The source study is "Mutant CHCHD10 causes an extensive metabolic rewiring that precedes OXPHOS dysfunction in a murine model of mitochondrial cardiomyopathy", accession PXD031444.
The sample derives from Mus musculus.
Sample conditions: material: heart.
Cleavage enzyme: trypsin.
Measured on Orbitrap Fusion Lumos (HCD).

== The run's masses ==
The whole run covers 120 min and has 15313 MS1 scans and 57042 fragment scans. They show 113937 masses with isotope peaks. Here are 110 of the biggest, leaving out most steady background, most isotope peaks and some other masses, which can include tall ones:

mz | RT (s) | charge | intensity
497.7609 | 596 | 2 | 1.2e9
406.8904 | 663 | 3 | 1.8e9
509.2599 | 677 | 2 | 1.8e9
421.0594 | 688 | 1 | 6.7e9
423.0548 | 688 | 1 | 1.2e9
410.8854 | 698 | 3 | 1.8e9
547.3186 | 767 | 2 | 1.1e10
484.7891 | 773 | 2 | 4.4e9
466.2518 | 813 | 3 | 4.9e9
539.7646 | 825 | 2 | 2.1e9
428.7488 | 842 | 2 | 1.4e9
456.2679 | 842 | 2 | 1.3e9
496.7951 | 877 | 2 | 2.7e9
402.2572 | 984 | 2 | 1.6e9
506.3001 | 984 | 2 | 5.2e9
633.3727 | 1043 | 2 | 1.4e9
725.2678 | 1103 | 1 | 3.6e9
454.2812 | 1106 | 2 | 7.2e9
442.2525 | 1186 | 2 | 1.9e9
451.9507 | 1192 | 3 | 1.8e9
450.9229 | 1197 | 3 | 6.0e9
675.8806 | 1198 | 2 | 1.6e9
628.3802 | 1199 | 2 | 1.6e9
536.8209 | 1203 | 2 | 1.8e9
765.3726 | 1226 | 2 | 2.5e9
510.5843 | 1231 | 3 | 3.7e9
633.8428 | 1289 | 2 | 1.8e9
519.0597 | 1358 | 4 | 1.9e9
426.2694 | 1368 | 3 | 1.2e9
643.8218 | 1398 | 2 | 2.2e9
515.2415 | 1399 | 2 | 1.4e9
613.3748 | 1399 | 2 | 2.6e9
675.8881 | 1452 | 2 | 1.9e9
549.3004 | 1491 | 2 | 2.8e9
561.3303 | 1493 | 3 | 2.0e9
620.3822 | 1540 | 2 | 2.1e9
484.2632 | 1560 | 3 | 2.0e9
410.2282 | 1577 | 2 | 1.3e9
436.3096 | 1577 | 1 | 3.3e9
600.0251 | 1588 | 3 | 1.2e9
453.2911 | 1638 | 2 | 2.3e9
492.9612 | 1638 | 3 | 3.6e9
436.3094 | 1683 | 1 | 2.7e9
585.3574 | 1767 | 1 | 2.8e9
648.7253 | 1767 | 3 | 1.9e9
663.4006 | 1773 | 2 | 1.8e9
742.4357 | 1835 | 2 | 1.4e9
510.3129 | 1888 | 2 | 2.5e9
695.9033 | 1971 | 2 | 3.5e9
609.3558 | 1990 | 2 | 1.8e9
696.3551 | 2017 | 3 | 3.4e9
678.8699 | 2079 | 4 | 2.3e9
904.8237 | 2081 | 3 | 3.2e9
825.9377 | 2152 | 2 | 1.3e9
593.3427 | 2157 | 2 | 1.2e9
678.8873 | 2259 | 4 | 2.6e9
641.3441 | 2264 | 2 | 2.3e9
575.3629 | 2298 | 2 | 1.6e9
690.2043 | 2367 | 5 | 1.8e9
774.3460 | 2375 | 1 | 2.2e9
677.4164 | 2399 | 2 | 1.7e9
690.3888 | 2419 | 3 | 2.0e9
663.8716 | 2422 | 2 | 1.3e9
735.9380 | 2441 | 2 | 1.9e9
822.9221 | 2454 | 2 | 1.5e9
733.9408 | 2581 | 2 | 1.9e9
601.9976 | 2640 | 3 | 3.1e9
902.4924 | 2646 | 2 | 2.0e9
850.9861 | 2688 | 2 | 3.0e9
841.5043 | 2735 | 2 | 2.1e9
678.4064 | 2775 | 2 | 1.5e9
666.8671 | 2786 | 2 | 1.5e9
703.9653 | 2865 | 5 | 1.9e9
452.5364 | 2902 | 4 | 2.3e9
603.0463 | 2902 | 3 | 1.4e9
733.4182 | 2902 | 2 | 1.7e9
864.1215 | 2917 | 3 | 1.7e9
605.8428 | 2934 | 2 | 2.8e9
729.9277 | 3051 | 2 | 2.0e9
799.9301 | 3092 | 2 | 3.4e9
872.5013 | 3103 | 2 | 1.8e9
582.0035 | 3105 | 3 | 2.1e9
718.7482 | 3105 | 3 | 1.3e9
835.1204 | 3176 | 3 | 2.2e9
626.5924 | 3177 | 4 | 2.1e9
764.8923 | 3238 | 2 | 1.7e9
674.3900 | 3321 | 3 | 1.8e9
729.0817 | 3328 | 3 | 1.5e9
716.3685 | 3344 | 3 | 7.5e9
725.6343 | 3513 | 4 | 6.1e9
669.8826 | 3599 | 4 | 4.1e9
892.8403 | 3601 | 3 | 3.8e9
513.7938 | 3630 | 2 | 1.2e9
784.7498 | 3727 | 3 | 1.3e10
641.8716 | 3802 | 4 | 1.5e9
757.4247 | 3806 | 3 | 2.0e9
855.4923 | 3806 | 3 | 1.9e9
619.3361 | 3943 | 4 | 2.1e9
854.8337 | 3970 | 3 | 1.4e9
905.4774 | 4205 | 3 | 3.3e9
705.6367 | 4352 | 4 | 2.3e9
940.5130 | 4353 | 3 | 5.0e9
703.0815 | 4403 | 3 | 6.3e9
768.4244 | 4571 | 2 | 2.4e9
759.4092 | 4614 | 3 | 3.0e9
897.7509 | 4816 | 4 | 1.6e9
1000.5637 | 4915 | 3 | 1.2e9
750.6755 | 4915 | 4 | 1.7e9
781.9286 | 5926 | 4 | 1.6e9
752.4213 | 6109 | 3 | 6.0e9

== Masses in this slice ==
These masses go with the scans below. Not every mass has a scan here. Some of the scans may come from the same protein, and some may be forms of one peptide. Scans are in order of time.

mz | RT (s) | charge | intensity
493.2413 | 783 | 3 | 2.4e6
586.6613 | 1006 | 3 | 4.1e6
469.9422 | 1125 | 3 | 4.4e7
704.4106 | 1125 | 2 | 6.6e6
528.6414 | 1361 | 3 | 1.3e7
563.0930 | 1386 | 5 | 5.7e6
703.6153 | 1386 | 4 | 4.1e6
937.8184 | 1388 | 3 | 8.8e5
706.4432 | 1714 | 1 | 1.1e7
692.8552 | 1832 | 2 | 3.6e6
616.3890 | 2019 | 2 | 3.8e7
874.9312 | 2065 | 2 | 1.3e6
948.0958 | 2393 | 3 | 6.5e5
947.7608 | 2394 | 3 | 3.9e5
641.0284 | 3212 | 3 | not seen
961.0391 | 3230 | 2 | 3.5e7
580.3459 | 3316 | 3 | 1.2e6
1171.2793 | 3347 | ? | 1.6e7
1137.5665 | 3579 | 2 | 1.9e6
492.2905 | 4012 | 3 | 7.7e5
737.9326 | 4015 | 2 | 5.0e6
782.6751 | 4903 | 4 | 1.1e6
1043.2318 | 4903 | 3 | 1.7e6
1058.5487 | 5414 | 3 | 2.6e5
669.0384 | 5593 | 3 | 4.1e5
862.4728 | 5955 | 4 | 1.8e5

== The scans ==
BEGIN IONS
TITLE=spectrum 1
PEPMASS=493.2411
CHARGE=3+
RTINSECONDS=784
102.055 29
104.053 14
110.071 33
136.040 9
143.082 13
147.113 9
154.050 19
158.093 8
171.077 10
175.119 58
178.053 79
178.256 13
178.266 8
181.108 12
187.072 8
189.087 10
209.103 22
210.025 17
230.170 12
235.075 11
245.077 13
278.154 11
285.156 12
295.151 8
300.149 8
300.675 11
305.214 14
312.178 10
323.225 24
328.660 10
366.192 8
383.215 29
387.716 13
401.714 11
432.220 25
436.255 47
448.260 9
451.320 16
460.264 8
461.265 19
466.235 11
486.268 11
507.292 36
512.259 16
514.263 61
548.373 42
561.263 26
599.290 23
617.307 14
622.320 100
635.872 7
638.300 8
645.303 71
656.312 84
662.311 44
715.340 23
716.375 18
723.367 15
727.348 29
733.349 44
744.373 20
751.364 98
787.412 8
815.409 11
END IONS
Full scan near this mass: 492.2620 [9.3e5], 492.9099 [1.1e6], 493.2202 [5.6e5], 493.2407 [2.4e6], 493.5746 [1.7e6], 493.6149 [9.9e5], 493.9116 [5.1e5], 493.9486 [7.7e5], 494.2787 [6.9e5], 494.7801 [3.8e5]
Fragment assignments:
102.055 imm(E)
104.053 imm(M)
110.071 imm(H)
158.093 y1-NH3
175.119 y1
181.108 internal-AH-CO
187.072 internal-AD
209.103 internal-AH
245.077 internal-DE
295.151 y2-NH3
300.149 y5^2
305.214 whole tag
312.178 y2
328.660 y6^2
366.192 y3-NH3
383.215 y3
436.255 b1
507.292 b2
512.259 y4
599.290 y5
622.320 b3
638.300 y6-H2O
656.312 y6
723.367 a4
727.348 y7
733.349 b4-H2O
751.364 b4
Suggested sequence: (tmtpro)-MADEAGSEAHR
Confidence: 99%

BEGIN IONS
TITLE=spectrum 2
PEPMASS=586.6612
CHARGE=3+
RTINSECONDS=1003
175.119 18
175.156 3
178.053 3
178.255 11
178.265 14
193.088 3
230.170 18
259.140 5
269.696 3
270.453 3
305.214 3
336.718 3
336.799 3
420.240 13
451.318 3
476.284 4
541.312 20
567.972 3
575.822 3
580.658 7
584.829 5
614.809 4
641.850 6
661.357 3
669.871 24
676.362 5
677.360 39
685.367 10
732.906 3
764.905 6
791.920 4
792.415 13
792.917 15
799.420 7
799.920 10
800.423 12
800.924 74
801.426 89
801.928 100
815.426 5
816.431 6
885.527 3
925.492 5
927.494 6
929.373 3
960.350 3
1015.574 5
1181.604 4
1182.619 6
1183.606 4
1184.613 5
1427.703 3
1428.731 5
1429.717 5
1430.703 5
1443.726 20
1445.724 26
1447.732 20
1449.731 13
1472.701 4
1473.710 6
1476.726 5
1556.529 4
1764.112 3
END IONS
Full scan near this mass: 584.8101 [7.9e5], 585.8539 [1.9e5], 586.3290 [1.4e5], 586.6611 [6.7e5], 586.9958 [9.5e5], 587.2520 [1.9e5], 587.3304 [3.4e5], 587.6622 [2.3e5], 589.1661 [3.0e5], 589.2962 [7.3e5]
Fragment assignments:
175.119 y1
259.140 y2-NH3
305.214 whole tag
420.240 b1
476.284 y4
541.312 b4^2
575.822 b5-H2O^2
580.658 precursor-H2O^3
584.829 b5^2
641.850 b6^2
661.357 y9-NH3^2
669.871 y9^2
676.362 b7-H2O^2
677.360 y6
685.367 b7^2
732.906 b8-H2O^2
Suggested sequence: (tmtpro)-N(deam)NK(tmtpro)DSNSLTR
Confidence: 99%

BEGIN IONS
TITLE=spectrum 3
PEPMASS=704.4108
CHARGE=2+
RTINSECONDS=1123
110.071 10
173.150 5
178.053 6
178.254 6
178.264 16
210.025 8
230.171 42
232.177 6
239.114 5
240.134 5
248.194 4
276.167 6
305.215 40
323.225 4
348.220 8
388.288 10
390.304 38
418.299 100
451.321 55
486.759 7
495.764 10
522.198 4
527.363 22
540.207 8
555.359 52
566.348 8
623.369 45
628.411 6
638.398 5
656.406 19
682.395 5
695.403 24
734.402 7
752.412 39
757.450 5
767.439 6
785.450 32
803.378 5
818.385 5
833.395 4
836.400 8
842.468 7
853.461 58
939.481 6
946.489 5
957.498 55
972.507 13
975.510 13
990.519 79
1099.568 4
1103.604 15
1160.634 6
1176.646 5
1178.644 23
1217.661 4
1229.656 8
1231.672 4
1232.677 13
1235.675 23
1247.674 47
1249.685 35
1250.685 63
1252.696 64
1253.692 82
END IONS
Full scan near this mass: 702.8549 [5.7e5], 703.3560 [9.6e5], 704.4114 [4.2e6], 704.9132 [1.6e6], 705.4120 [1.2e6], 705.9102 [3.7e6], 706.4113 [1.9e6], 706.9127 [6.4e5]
Fragment assignments:
110.071 imm(H)
239.114 internal-HT
305.215 whole tag
390.304 a1
418.299 b1
451.321 y1
486.759 y6-H2O^2
495.764 y6^2
527.363 a2
555.359 b2
566.348 y2
623.369 y3
628.411 a3
638.398 b3-H2O
656.406 b3
695.403 precursor-H2O^2
734.402 y4-H2O
752.412 y4
757.450 a4
767.439 b4-H2O
785.450 b4
842.468 b5
853.461 y5
939.481 b6-H2O
957.498 b6
972.507 y6-H2O
990.519 y6
Suggested sequence: (tmtpro)-LHTEGDK(tmtpro)
Confidence: 99%

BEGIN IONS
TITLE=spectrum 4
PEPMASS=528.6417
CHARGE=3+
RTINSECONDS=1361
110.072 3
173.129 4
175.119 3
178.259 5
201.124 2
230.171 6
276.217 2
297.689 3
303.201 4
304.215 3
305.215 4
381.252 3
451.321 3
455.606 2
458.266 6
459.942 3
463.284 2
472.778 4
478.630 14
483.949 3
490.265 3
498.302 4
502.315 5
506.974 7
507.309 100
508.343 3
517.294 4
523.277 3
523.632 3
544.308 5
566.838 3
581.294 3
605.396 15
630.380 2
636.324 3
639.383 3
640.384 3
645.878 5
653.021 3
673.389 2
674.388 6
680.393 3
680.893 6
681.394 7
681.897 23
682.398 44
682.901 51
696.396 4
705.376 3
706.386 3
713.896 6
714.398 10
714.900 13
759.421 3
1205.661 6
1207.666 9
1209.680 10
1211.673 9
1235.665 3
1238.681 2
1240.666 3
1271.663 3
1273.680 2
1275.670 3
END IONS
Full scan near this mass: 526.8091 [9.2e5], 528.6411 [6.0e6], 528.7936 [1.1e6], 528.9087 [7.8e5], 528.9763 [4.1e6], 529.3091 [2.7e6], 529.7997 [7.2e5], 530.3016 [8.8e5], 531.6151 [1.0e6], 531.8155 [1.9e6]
Fragment assignments:
303.201 y3^2
305.215 whole tag
381.252 y4^2
451.321 y1
490.265 b5^2
502.315 y6^2
507.309 precursor-CH4SO^3
508.343 y2
517.294 b2-CH4SO
566.838 y7^2
581.294 b2
605.396 y3
630.380 b3-CH4SO
759.421 b4-CH4SO
Suggested sequence: (tmtpro)-M(ox)ELERPGK(tmtpro)
Confidence: 90%

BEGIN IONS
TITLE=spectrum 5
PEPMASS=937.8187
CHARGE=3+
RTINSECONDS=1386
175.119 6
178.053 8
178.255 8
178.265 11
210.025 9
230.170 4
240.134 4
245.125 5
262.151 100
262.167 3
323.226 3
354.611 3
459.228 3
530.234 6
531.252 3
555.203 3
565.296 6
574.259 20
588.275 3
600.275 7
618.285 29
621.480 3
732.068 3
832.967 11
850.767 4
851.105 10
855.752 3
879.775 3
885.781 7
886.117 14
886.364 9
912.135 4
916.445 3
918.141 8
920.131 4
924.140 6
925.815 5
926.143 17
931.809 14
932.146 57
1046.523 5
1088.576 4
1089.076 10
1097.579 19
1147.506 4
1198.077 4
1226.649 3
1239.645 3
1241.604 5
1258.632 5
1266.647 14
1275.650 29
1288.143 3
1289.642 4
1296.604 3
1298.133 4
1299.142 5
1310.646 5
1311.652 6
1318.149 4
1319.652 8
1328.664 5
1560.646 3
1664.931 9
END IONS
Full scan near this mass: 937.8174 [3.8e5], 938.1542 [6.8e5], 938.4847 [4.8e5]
Fragment assignments:
175.119 y1
245.125 y2-NH3
262.151 y2
531.252 y5
565.296 b2
574.259 y12^2
600.275 y6-H2O
618.285 y6
832.967 b9^2
916.445 y16-NH3^2
931.809 precursor-H2O^3
932.146 precursor-NH3^3
1088.576 b15-H2O^2
1089.076 b15-NH3^2
1097.579 b15^2
1147.506 y12
1266.647 b19-H2O^2
1275.650 b19^2
1310.646 b20-NH3^2
1664.931 b9
Suggested sequence: (tmtpro)-MELERPGK(tmtpro)DGGSRGDSPGDSR
Confidence: 90%

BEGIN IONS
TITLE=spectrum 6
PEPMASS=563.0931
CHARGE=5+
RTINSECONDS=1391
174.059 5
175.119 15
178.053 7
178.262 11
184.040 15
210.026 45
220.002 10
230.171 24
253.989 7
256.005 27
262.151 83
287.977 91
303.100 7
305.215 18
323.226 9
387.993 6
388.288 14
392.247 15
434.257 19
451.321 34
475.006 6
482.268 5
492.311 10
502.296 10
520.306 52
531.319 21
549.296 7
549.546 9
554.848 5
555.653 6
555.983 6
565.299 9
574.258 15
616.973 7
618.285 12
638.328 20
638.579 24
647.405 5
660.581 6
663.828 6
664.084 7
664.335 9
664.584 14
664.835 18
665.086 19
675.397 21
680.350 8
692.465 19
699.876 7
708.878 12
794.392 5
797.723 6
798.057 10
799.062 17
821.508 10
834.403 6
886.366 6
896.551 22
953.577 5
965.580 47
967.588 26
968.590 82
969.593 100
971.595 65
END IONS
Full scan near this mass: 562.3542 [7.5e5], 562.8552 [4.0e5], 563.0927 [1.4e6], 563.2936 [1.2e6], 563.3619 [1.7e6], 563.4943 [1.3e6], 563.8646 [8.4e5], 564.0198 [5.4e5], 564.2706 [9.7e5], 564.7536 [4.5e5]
The same neutral mass as scan 5, in a different charge state and at about the same time. The peaks in common include that scan's b2, y1, y2, y6 and y12^2.
Fragment assignments:
175.119 y1
262.151 y2
305.215 whole tag
482.268 b5^2
555.653 b9^3
555.983 b9^3 isotope
565.299 b2
574.258 y12^2
616.973 y16^3
618.285 y6
Suggested sequence: (tmtpro)-MELERPGK(tmtpro)DGGSRGDSPGDSR
Confidence: 90%

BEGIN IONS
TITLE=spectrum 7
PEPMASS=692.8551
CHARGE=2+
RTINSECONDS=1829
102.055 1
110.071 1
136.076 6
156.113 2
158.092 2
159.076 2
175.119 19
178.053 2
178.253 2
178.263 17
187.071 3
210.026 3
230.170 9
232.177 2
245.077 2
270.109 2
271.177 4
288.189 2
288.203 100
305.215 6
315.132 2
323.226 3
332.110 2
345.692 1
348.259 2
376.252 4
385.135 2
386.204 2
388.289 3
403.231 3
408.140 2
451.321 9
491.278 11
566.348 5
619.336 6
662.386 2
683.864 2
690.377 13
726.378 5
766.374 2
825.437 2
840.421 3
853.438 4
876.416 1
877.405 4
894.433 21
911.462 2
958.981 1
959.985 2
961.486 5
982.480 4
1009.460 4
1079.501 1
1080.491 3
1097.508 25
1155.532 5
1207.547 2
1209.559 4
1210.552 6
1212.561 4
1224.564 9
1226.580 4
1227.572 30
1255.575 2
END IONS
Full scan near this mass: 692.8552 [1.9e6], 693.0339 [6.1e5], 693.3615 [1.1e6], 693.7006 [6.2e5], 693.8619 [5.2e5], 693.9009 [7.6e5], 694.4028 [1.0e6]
Fragment assignments:
102.055 imm(E)
136.076 imm(Y)
158.092 y1-NH3
175.119 y1
245.077 internal-ED
271.177 y2-NH3
288.203 y2
305.215 whole tag
315.132 internal-DQA
348.259 a1
376.252 b1
386.204 y3-NH3
403.231 y3
408.140 internal-YED
491.278 b2
619.336 b3
690.377 b4
766.374 y6
853.438 b5
876.416 y7-H2O
877.405 y7-NH3
894.433 y7
982.480 b6
1009.460 y8
1079.501 b7-H2O
1080.491 b7-NH3
1097.508 b7
Suggested sequence: (tmtpro)-ADQAYEDIR
Confidence: 99%

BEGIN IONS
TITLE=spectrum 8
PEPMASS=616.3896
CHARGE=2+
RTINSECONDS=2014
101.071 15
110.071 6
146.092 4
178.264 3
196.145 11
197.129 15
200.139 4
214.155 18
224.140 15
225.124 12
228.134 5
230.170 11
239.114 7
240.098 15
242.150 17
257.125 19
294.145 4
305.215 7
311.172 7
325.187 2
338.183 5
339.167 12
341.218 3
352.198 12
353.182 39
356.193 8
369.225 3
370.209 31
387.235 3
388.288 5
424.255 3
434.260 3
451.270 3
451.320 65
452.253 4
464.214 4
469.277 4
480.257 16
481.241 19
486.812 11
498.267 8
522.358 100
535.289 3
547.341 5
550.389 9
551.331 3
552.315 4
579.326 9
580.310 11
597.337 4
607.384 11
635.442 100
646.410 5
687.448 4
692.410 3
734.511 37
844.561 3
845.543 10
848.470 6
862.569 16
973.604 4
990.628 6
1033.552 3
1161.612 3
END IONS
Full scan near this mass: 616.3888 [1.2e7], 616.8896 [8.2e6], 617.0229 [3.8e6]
Fragment assignments:
101.071 a1
200.139 internal-QV-CO
214.155 a2
224.140 b2-H2O
225.124 b2-NH3
228.134 internal-QV
242.150 b2
257.125 internal-QQ
305.215 whole tag
341.218 internal-QVI
352.198 b3-H2O
353.182 b3-NH3
356.193 internal-QQV
370.209 b3
451.320 y1
469.277 internal-LQQV
480.257 b4-H2O
481.241 b4-NH3
498.267 b4
522.358 y2
579.326 b5-H2O
580.310 b5-NH3
597.337 b5
607.384 precursor-H2O^2
635.442 y3
692.410 b6-H2O
734.511 y4
845.543 y5-NH3
862.569 y5
973.604 y6-NH3
990.628 y6
Suggested sequence: QLQQVIAK(tmtpro)
Confidence: 99%

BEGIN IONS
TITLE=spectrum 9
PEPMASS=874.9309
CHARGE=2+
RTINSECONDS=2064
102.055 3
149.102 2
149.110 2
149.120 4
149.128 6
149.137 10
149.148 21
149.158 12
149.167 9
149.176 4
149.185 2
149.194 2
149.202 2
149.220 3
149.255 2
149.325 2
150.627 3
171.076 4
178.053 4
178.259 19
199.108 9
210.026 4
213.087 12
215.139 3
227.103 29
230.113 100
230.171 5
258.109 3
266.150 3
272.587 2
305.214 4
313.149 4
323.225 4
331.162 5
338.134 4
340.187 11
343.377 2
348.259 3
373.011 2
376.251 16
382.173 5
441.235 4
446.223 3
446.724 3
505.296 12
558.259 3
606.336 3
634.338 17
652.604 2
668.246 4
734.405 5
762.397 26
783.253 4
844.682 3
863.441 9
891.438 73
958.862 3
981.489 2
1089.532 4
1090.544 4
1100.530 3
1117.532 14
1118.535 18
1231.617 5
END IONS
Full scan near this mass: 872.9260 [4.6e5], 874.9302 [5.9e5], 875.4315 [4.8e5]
Fragment assignments:
102.055 imm(E)
199.108 internal-TP
213.087 y2-NH3
215.139 internal-LT
227.103 internal-EP
230.113 y2
258.109 internal-EQ
305.214 whole tag
313.149 y3-H2O
331.162 y3
340.187 internal-PEL
348.259 a1
376.251 b1
441.235 internal-PELT
505.296 b2
606.336 a3
634.338 b3
734.405 a4
762.397 b4
863.441 a5
891.438 b5
1117.532 b7
1118.535 b7 isotope
Suggested sequence: (tmtpro)-AEEQEPELTSTPN
Confidence: 99%

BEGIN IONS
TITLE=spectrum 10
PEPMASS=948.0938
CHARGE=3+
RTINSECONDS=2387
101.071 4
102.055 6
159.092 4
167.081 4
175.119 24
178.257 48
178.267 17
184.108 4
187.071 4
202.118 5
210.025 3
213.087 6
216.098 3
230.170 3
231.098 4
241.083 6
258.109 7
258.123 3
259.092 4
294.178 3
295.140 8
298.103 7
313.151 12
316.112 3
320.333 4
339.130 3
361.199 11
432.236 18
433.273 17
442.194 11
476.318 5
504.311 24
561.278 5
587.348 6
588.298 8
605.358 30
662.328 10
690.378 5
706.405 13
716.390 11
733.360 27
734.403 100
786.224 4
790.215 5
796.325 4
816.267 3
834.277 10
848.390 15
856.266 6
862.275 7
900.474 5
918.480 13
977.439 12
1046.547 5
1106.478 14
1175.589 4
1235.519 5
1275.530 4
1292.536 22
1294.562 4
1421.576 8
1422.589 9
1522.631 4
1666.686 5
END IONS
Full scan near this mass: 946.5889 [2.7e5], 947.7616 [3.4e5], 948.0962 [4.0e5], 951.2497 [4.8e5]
Fragment assignments:
101.071 imm(Q)
102.055 imm(E)
159.092 imm(W)
175.119 y1
187.071 internal-EG
213.087 internal-TE-H2O
216.098 internal-SQ
231.098 internal-TE
241.083 internal-EE-H2O
258.109 internal-QE
258.123 internal-AW
259.092 internal-EE
295.140 internal-PSQ-H2O
298.103 internal-EGE-H2O
313.151 internal-PSQ
316.112 internal-EGE
361.199 y2
432.236 y3
433.273 b2
442.194 internal-EPSQ
476.318 a3
504.311 b3
561.278 y4
587.348 b4-H2O
605.358 b4
662.328 y5
706.405 a5
716.390 b5-H2O
733.360 y6
734.403 b5
796.325 y14-H2O^2
848.390 y7
900.474 b7-H2O
918.480 b7
977.439 y8
1046.547 b8
1106.478 y9
1175.589 b9
1235.519 y10
1292.536 y11
1421.576 y12
1422.589 y12 isotope
1522.631 y13
1666.686 y15
Suggested sequence: (tmtpro)-GAATEPSQEGSTEGEEEDATEAWR at M+1
Confidence: 99%

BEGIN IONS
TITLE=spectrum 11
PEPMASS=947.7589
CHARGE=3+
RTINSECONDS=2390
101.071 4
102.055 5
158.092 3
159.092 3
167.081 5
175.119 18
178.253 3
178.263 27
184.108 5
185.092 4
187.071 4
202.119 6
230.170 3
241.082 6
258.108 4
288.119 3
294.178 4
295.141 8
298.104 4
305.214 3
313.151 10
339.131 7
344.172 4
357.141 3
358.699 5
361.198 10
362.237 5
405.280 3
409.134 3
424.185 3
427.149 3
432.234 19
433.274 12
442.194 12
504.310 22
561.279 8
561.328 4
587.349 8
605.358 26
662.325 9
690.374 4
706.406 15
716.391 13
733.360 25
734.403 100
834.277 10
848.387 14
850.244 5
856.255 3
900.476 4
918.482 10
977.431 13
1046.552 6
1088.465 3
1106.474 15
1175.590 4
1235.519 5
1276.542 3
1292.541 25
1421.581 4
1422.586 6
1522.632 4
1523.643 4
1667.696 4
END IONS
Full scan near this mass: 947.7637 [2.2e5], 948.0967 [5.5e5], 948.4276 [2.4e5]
Fragment assignments:
101.071 imm(Q)
102.055 imm(E)
158.092 y1-NH3
159.092 imm(W)
167.081 internal-PS-H2O
175.119 y1
185.092 internal-PS
187.071 internal-EG
258.108 internal-QE
288.119 internal-TEG
295.141 internal-PSQ-H2O
305.214 whole tag
313.151 internal-PSQ
344.172 y2-NH3
361.198 y2
362.237 b1
405.280 a2
432.234 y3
433.274 b2
442.194 internal-EPSQ
504.310 b3
561.279 y4
587.349 b4-H2O
605.358 b4
662.325 y5
706.406 a5
716.391 b5-H2O
733.360 y6
734.403 b5
848.387 y7
900.476 b7-H2O
918.482 b7
977.431 y8
1046.552 b8
1088.465 y9-H2O
1106.474 y9
1175.590 b9
1235.519 y10
1292.541 y11
1421.581 y12
1422.586 y12 isotope
1522.632 y13
1523.643 y13 isotope
Suggested sequence: (tmtpro)-GAATEPSQEGSTEGEEEDATEAWR
Confidence: 99%

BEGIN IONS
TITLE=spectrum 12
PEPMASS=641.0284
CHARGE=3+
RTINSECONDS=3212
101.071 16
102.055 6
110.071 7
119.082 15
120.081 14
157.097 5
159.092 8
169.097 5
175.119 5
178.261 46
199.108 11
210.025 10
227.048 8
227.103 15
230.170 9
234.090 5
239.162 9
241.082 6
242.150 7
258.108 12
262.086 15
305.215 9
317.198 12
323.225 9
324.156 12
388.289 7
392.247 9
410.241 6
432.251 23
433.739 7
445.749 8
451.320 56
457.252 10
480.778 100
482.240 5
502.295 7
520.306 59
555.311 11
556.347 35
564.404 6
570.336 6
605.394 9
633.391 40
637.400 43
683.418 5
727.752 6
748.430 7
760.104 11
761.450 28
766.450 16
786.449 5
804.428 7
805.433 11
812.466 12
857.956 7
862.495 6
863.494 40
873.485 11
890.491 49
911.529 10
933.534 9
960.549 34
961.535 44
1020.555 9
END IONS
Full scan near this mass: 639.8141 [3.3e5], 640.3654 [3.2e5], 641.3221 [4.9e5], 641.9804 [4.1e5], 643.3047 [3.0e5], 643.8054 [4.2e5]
Fragment assignments:
101.071 imm(Q)
102.055 imm(E)
159.092 imm(W)
169.097 internal-AP
199.108 internal-PE-CO
227.103 internal-PE
242.150 internal-QL
258.108 internal-QE
305.215 whole tag
324.156 internal-PPE
392.247 b1
432.251 y4^2
451.320 y1
480.778 y5^2
502.295 b2-H2O
520.306 b2
605.394 a3
633.391 b3
637.400 y2
748.430 y3-H2O
761.450 b4
766.450 y3
862.495 a5
863.494 y4
890.491 b5
933.534 a6
960.549 y5
961.535 b6
Suggested sequence: (tmtpro)-SQLQEAPPEWK(tmtpro)
Confidence: 99%

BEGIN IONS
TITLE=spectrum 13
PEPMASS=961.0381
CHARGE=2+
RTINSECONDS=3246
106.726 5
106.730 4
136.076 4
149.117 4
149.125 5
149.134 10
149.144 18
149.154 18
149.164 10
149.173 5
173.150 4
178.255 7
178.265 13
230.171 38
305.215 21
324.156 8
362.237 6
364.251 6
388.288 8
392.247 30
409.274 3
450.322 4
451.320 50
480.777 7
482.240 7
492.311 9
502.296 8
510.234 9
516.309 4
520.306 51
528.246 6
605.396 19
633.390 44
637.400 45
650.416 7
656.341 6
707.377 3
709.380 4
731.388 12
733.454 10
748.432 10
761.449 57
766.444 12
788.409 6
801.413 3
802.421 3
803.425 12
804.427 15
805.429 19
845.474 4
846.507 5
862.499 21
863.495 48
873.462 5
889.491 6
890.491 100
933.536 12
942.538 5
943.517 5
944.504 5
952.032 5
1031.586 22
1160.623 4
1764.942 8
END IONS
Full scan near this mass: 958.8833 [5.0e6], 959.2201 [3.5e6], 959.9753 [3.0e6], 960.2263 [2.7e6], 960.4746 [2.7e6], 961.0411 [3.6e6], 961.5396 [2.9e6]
Same neutral mass as scan 12, in a different charge state. Shared peaks include that scan's b3, b4, b5, y1, y2, y3, y4 and y5^2.
Fragment assignments:
305.215 whole tag
324.156 internal-PPE
364.251 a1
392.247 b1
451.320 y1
480.777 y5^2
492.311 a2
502.296 b2-H2O
510.234 internal-PPEW
520.306 b2
605.396 a3
633.390 b3
637.400 y2
733.454 a4
748.432 y3-H2O
761.449 b4
766.444 y3
862.499 a5
863.495 y4
873.462 b5-NH3
890.491 b5
942.538 y5-H2O
943.517 b6-H2O
944.504 b6-NH3
952.032 precursor-H2O^2
1031.586 y6
1160.623 y7
Suggested sequence: (tmtpro)-SQLQEAPPEWK(tmtpro)
Confidence: 99%

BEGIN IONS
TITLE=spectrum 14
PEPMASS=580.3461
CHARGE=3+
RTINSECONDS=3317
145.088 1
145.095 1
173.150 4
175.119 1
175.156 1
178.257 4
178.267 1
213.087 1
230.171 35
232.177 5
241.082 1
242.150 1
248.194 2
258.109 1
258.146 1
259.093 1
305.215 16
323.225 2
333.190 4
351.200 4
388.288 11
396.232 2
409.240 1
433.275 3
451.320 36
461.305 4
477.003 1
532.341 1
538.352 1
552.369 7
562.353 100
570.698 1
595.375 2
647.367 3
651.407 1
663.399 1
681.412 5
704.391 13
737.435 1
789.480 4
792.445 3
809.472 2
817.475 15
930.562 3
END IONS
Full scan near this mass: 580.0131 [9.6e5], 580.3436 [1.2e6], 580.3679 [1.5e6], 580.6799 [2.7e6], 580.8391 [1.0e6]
Fragment assignments:
305.215 whole tag
396.232 y4-H2O^2
433.275 b1
451.320 y1
532.341 b2
552.369 y2
647.367 b3
663.399 y3-H2O
681.412 y3
704.391 b4
789.480 a5
792.445 y4-NH3
809.472 y4
817.475 b5
930.562 b6
Suggested sequence: (tmtpro)-QVDGLIQETK(tmtpro)
Confidence: 99%

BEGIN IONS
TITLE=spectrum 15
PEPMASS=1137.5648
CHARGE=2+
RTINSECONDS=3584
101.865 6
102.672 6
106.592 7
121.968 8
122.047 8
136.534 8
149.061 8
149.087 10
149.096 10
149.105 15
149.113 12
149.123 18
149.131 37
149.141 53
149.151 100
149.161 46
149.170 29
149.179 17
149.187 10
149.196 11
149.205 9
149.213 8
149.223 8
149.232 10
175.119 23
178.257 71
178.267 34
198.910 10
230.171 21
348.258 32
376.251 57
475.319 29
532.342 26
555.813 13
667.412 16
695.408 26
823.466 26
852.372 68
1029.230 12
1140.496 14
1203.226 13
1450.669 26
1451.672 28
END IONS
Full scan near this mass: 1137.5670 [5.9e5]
Fragment assignments: no assignments
Suggested sequence: unidentified

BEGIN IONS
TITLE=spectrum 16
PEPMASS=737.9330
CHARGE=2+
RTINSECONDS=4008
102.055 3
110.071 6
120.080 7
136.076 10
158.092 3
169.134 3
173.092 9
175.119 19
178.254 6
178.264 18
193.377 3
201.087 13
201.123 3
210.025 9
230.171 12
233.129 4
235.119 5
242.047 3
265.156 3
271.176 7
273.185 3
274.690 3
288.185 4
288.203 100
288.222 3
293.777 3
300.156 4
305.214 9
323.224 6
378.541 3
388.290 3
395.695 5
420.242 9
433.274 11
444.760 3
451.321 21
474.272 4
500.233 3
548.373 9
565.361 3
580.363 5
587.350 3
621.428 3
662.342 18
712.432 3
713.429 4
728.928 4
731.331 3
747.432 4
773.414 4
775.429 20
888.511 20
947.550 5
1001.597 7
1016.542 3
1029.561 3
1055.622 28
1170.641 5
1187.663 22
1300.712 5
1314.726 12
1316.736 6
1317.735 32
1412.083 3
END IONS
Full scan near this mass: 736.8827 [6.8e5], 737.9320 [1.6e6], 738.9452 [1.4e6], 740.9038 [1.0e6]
Fragment assignments:
158.092 y1-NH3
175.119 y1
271.176 y2-NH3
288.203 y2
300.156 internal-IAD
305.214 whole tag
420.242 b1
474.272 y4
587.350 y5
662.342 b4
728.928 precursor-H2O^2
747.432 a5
775.429 b5
888.511 b6
1001.597 b7
1055.622 y10
1170.641 b9-NH3
1187.663 b9
Suggested sequence: (tmtpro)-N(deam)GGQILIADLR
Confidence: 99%

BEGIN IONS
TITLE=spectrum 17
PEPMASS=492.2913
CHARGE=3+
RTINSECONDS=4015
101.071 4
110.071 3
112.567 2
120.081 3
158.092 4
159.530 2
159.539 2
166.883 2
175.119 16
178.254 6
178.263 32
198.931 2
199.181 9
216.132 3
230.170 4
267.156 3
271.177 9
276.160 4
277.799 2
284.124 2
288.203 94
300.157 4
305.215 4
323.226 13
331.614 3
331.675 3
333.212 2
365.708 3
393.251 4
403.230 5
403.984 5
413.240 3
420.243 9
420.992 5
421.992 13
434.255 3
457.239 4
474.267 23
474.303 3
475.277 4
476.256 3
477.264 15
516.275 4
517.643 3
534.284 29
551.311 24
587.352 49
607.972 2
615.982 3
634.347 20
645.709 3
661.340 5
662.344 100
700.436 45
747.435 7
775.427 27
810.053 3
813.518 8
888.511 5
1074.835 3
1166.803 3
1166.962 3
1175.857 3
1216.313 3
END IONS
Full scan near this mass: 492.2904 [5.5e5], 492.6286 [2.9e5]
Same neutral mass as scan 16, at another charge and at about the same time. Shared peaks include that scan's b1, b4, b5, b6, y1, y2, y4 and y5.
Fragment assignments:
101.071 imm(Q)
158.092 y1-NH3
175.119 y1
271.177 y2-NH3
288.203 y2
300.157 internal-IAD
305.215 whole tag
403.230 y3
413.240 internal-LIAD
420.243 b1
457.239 y4-NH3
474.267 y4
477.264 b2
516.275 b3-H2O
534.284 b3
587.352 y5
634.347 a4
662.344 b4
700.436 y6
747.435 a5
775.427 b5
813.518 y7
888.511 b6
Suggested sequence: (tmtpro)-N(deam)GGQILIADLR
Confidence: 99%

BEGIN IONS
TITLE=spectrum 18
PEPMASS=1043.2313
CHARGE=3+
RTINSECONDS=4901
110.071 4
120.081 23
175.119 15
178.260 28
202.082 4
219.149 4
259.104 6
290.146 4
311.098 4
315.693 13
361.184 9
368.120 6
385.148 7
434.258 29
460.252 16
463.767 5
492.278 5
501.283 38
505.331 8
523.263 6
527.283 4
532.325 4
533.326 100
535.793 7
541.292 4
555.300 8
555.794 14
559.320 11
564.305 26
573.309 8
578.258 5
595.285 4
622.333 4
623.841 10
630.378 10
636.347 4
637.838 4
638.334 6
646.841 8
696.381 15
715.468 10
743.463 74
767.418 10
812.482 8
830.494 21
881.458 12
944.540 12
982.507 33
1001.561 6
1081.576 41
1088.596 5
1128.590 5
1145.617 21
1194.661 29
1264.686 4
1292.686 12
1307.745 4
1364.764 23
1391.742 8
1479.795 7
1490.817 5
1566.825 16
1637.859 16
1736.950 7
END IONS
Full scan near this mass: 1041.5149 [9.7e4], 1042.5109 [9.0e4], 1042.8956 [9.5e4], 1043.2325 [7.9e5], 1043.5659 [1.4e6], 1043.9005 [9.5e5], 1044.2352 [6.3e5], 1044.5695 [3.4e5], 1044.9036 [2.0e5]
Fragment assignments:
110.071 imm(H)
120.081 imm(F)
175.119 y1
202.082 internal-SN
259.104 internal-SNG
290.146 y2
361.184 y3
434.258 b1
460.252 y4
505.331 a2
533.326 b2
541.292 y10^2
559.320 y5
630.378 b3
696.381 y6
715.468 a4
743.463 b4
767.418 y7
812.482 b5-H2O
830.494 b5
881.458 y8
944.540 b6
982.507 y9
1001.561 b7
1081.576 y10
1088.596 b8
1128.590 b9-NH3
1145.617 b9
1194.661 y11
1264.686 a10
1292.686 b10
1307.745 y12
1364.764 y13
1391.742 b11
1479.795 y14
1490.817 b12
1566.825 y15
1637.859 y16
Suggested sequence: (tmtpro)-EVPISNGSGFVVASDGLIVTNAHVVADR
Confidence: 99%

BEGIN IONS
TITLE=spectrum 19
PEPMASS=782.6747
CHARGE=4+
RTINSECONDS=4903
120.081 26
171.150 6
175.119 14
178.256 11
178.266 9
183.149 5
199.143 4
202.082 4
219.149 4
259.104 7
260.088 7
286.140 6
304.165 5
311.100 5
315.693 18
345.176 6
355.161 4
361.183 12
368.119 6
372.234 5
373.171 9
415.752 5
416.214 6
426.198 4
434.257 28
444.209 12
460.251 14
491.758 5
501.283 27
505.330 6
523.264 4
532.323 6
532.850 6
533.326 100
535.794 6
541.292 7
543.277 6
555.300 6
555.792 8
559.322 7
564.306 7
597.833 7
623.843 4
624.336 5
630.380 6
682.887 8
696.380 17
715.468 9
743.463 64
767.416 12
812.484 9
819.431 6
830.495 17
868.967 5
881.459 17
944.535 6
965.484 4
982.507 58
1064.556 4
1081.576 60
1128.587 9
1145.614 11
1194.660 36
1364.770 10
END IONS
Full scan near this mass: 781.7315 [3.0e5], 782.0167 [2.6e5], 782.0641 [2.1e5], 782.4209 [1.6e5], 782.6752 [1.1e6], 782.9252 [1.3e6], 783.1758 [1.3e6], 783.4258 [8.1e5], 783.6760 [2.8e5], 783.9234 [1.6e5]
Same neutral mass as scan 18, at another charge and at about the same time. The peaks in common include scan 18's y6, y7, y8, y9, y10, y10^2, y11 and y13.
Fragment assignments:
120.081 imm(F)
171.150 internal-VV-CO
175.119 y1
199.143 internal-VV
202.082 internal-SN
259.104 internal-SNG
260.088 internal-SDG
286.140 internal-DGL
304.165 internal-GFV
361.183 y3
373.171 internal-VASD
434.257 b1
460.251 y4
491.758 y9^2
505.330 a2
533.326 b2
541.292 y10^2
559.322 y5
597.833 y11^2
630.380 b3
682.887 y13^2
696.380 y6
715.468 a4
743.463 b4
767.416 y7
812.484 b5-H2O
819.431 y16^2
830.495 b5
868.967 y17^2
881.459 y8
944.535 b6
965.484 y9-NH3
982.507 y9
1064.556 y10-NH3
1081.576 y10
1128.587 b9-NH3
1145.614 b9
1194.660 y11
1364.770 y13
Suggested sequence: (tmtpro)-EVPISNGSGFVVASDGLIVTNAHVVADR
Confidence: 99%

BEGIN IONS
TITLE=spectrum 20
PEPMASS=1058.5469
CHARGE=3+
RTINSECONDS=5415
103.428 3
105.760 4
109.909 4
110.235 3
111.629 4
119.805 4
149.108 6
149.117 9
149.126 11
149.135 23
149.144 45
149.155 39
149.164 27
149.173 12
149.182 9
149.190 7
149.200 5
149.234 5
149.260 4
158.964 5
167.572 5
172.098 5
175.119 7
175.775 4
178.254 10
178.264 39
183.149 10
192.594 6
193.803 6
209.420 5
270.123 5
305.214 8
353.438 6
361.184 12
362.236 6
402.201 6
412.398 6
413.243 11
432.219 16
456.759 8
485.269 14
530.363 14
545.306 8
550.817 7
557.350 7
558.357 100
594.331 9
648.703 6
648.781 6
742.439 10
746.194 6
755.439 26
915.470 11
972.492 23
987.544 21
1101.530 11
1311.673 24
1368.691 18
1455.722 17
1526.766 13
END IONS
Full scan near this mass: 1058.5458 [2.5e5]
Fragment assignments:
175.119 y1
305.214 whole tag
361.184 y3
362.236 b1
432.219 y4
530.363 a3
545.306 y5
558.357 b3
742.439 b5
755.439 y7
915.470 y8
972.492 y9
987.544 b8
1101.530 y10
1311.673 y12
1368.691 y13
1455.722 y14
1526.766 y15
Suggested sequence: (tmtpro)-GPVPSTSGLSSEMLASGPIEGC(cam)PLLAGER
Confidence: 99%

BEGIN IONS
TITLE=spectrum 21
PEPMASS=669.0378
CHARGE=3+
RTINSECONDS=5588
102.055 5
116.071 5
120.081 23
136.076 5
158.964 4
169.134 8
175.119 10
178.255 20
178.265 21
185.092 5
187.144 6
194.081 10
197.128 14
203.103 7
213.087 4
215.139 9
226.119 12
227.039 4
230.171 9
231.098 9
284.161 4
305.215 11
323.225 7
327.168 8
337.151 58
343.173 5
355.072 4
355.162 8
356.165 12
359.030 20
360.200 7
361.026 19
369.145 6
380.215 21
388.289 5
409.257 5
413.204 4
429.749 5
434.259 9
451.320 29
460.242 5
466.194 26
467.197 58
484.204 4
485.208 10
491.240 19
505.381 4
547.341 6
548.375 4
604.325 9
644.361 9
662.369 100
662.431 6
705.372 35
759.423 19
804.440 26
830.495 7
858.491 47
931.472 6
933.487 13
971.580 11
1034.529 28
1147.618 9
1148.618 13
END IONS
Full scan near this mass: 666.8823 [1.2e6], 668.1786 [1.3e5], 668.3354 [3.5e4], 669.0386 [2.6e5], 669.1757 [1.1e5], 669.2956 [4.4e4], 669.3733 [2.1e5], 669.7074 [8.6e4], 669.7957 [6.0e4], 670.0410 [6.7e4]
Fragment assignments:
102.055 imm(E)
175.119 y1
305.215 whole tag
343.173 y3-NH3
360.200 y3
434.259 b1
491.240 y4
547.341 b2
604.325 y5
644.361 b3-H2O
662.369 b3
705.372 y6
759.423 b4
804.440 y7
830.495 a5
858.491 b5
933.487 y8
971.580 b6
1034.529 y9
1147.618 y10
Suggested sequence: (tmtpro)-ELDPVLTEVTLMNAR
Confidence: 99%

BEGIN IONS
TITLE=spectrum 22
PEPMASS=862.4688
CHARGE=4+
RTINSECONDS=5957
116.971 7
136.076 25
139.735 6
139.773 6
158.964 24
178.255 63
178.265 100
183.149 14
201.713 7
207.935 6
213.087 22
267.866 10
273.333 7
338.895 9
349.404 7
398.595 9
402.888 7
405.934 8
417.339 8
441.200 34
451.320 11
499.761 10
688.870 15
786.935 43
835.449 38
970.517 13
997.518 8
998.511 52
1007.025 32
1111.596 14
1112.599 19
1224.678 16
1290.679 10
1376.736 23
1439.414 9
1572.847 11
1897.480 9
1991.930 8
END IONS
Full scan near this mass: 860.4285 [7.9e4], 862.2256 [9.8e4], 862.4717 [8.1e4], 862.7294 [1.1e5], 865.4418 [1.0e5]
Fragment assignments:
136.076 imm(Y)
441.200 internal-PDID
688.870 y9^2
786.935 y11^2
835.449 b6
970.517 a7
998.511 b7
1007.025 y15^2
1111.596 b8
1112.599 b8 isotope
1224.678 b9
1376.736 y9
1572.847 y11
Suggested sequence: (tmtpro)-LSADSGYIIPLPDIDPVPEEEDLGK(tmtpro)R
Confidence: 90%

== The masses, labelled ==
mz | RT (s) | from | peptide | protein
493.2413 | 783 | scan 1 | (tmtpro)-MADEAGSEAHR | Fga
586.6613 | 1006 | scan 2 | (tmtpro)-N(deam)NK(tmtpro)DSNSLTR | Fga
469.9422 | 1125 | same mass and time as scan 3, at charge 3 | (tmtpro)-LHTEGDK(tmtpro) | C1qbp
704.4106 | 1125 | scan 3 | (tmtpro)-LHTEGDK(tmtpro) | C1qbp
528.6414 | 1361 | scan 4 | (tmtpro)-M(ox)ELERPGK(tmtpro) | Fga
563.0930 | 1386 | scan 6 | (tmtpro)-MELERPGK(tmtpro)DGGSRGDSPGDSR | Fga
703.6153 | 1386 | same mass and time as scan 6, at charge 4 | (tmtpro)-MELERPGK(tmtpro)DGGSRGDSPGDSR | Fga
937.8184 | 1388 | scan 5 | (tmtpro)-MELERPGK(tmtpro)DGGSRGDSPGDSR | Fga
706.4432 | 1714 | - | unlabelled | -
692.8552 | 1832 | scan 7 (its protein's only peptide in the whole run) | (tmtpro)-ADQAYEDIR | Coro6 (rests on one peptide)
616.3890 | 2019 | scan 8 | QLQQVIAK(tmtpro) | Fga
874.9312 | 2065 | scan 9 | (tmtpro)-AEEQEPELTSTPN | C1qbp
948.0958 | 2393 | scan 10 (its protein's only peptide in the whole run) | (tmtpro)-GAATEPSQEGSTEGEEEDATEAWR at M+1 | Mon1a (rests on one peptide)
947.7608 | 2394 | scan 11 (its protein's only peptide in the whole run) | (tmtpro)-GAATEPSQEGSTEGEEEDATEAWR | Mon1a (rests on one peptide)
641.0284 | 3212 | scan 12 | (tmtpro)-SQLQEAPPEWK(tmtpro) | Fga
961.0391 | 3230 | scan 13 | (tmtpro)-SQLQEAPPEWK(tmtpro) | Fga
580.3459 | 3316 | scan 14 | (tmtpro)-QVDGLIQETK(tmtpro) | Washc2
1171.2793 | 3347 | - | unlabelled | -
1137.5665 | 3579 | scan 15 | unlabelled | -
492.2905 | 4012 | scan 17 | (tmtpro)-N(deam)GGQILIADLR | Sec13
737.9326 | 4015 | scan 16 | (tmtpro)-N(deam)GGQILIADLR | Sec13
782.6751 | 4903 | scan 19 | (tmtpro)-EVPISNGSGFVVASDGLIVTNAHVVADR | Htra2
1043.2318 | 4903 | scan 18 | (tmtpro)-EVPISNGSGFVVASDGLIVTNAHVVADR | Htra2
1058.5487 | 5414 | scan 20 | (tmtpro)-GPVPSTSGLSSEMLASGPIEGC(cam)PLLAGER | Usp19
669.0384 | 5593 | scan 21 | (tmtpro)-ELDPVLTEVTLMNAR | Cog4
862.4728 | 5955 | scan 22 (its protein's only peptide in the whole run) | (tmtpro)-LSADSGYIIPLPDIDPVPEEEDLGK(tmtpro)R | Pdgfra (rests on one peptide)

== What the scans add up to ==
- Scans 1, 2, 4, 5, 6, 8, 12 and 13: 6 peptides of Fibrinogen alpha chain (Fga, E9PV24). These scans cover residues 99-108, 204-211, 240-250, 260-280 and 525-535 of its 789 residues.
- Scans 3 and 9: 2 peptides of Complement component 1 Q subcomponent-binding protein, mitochondrial (C1qbp, Q8R5L1). These scans cover residues 72-78 and 153-165 of its 279 residues.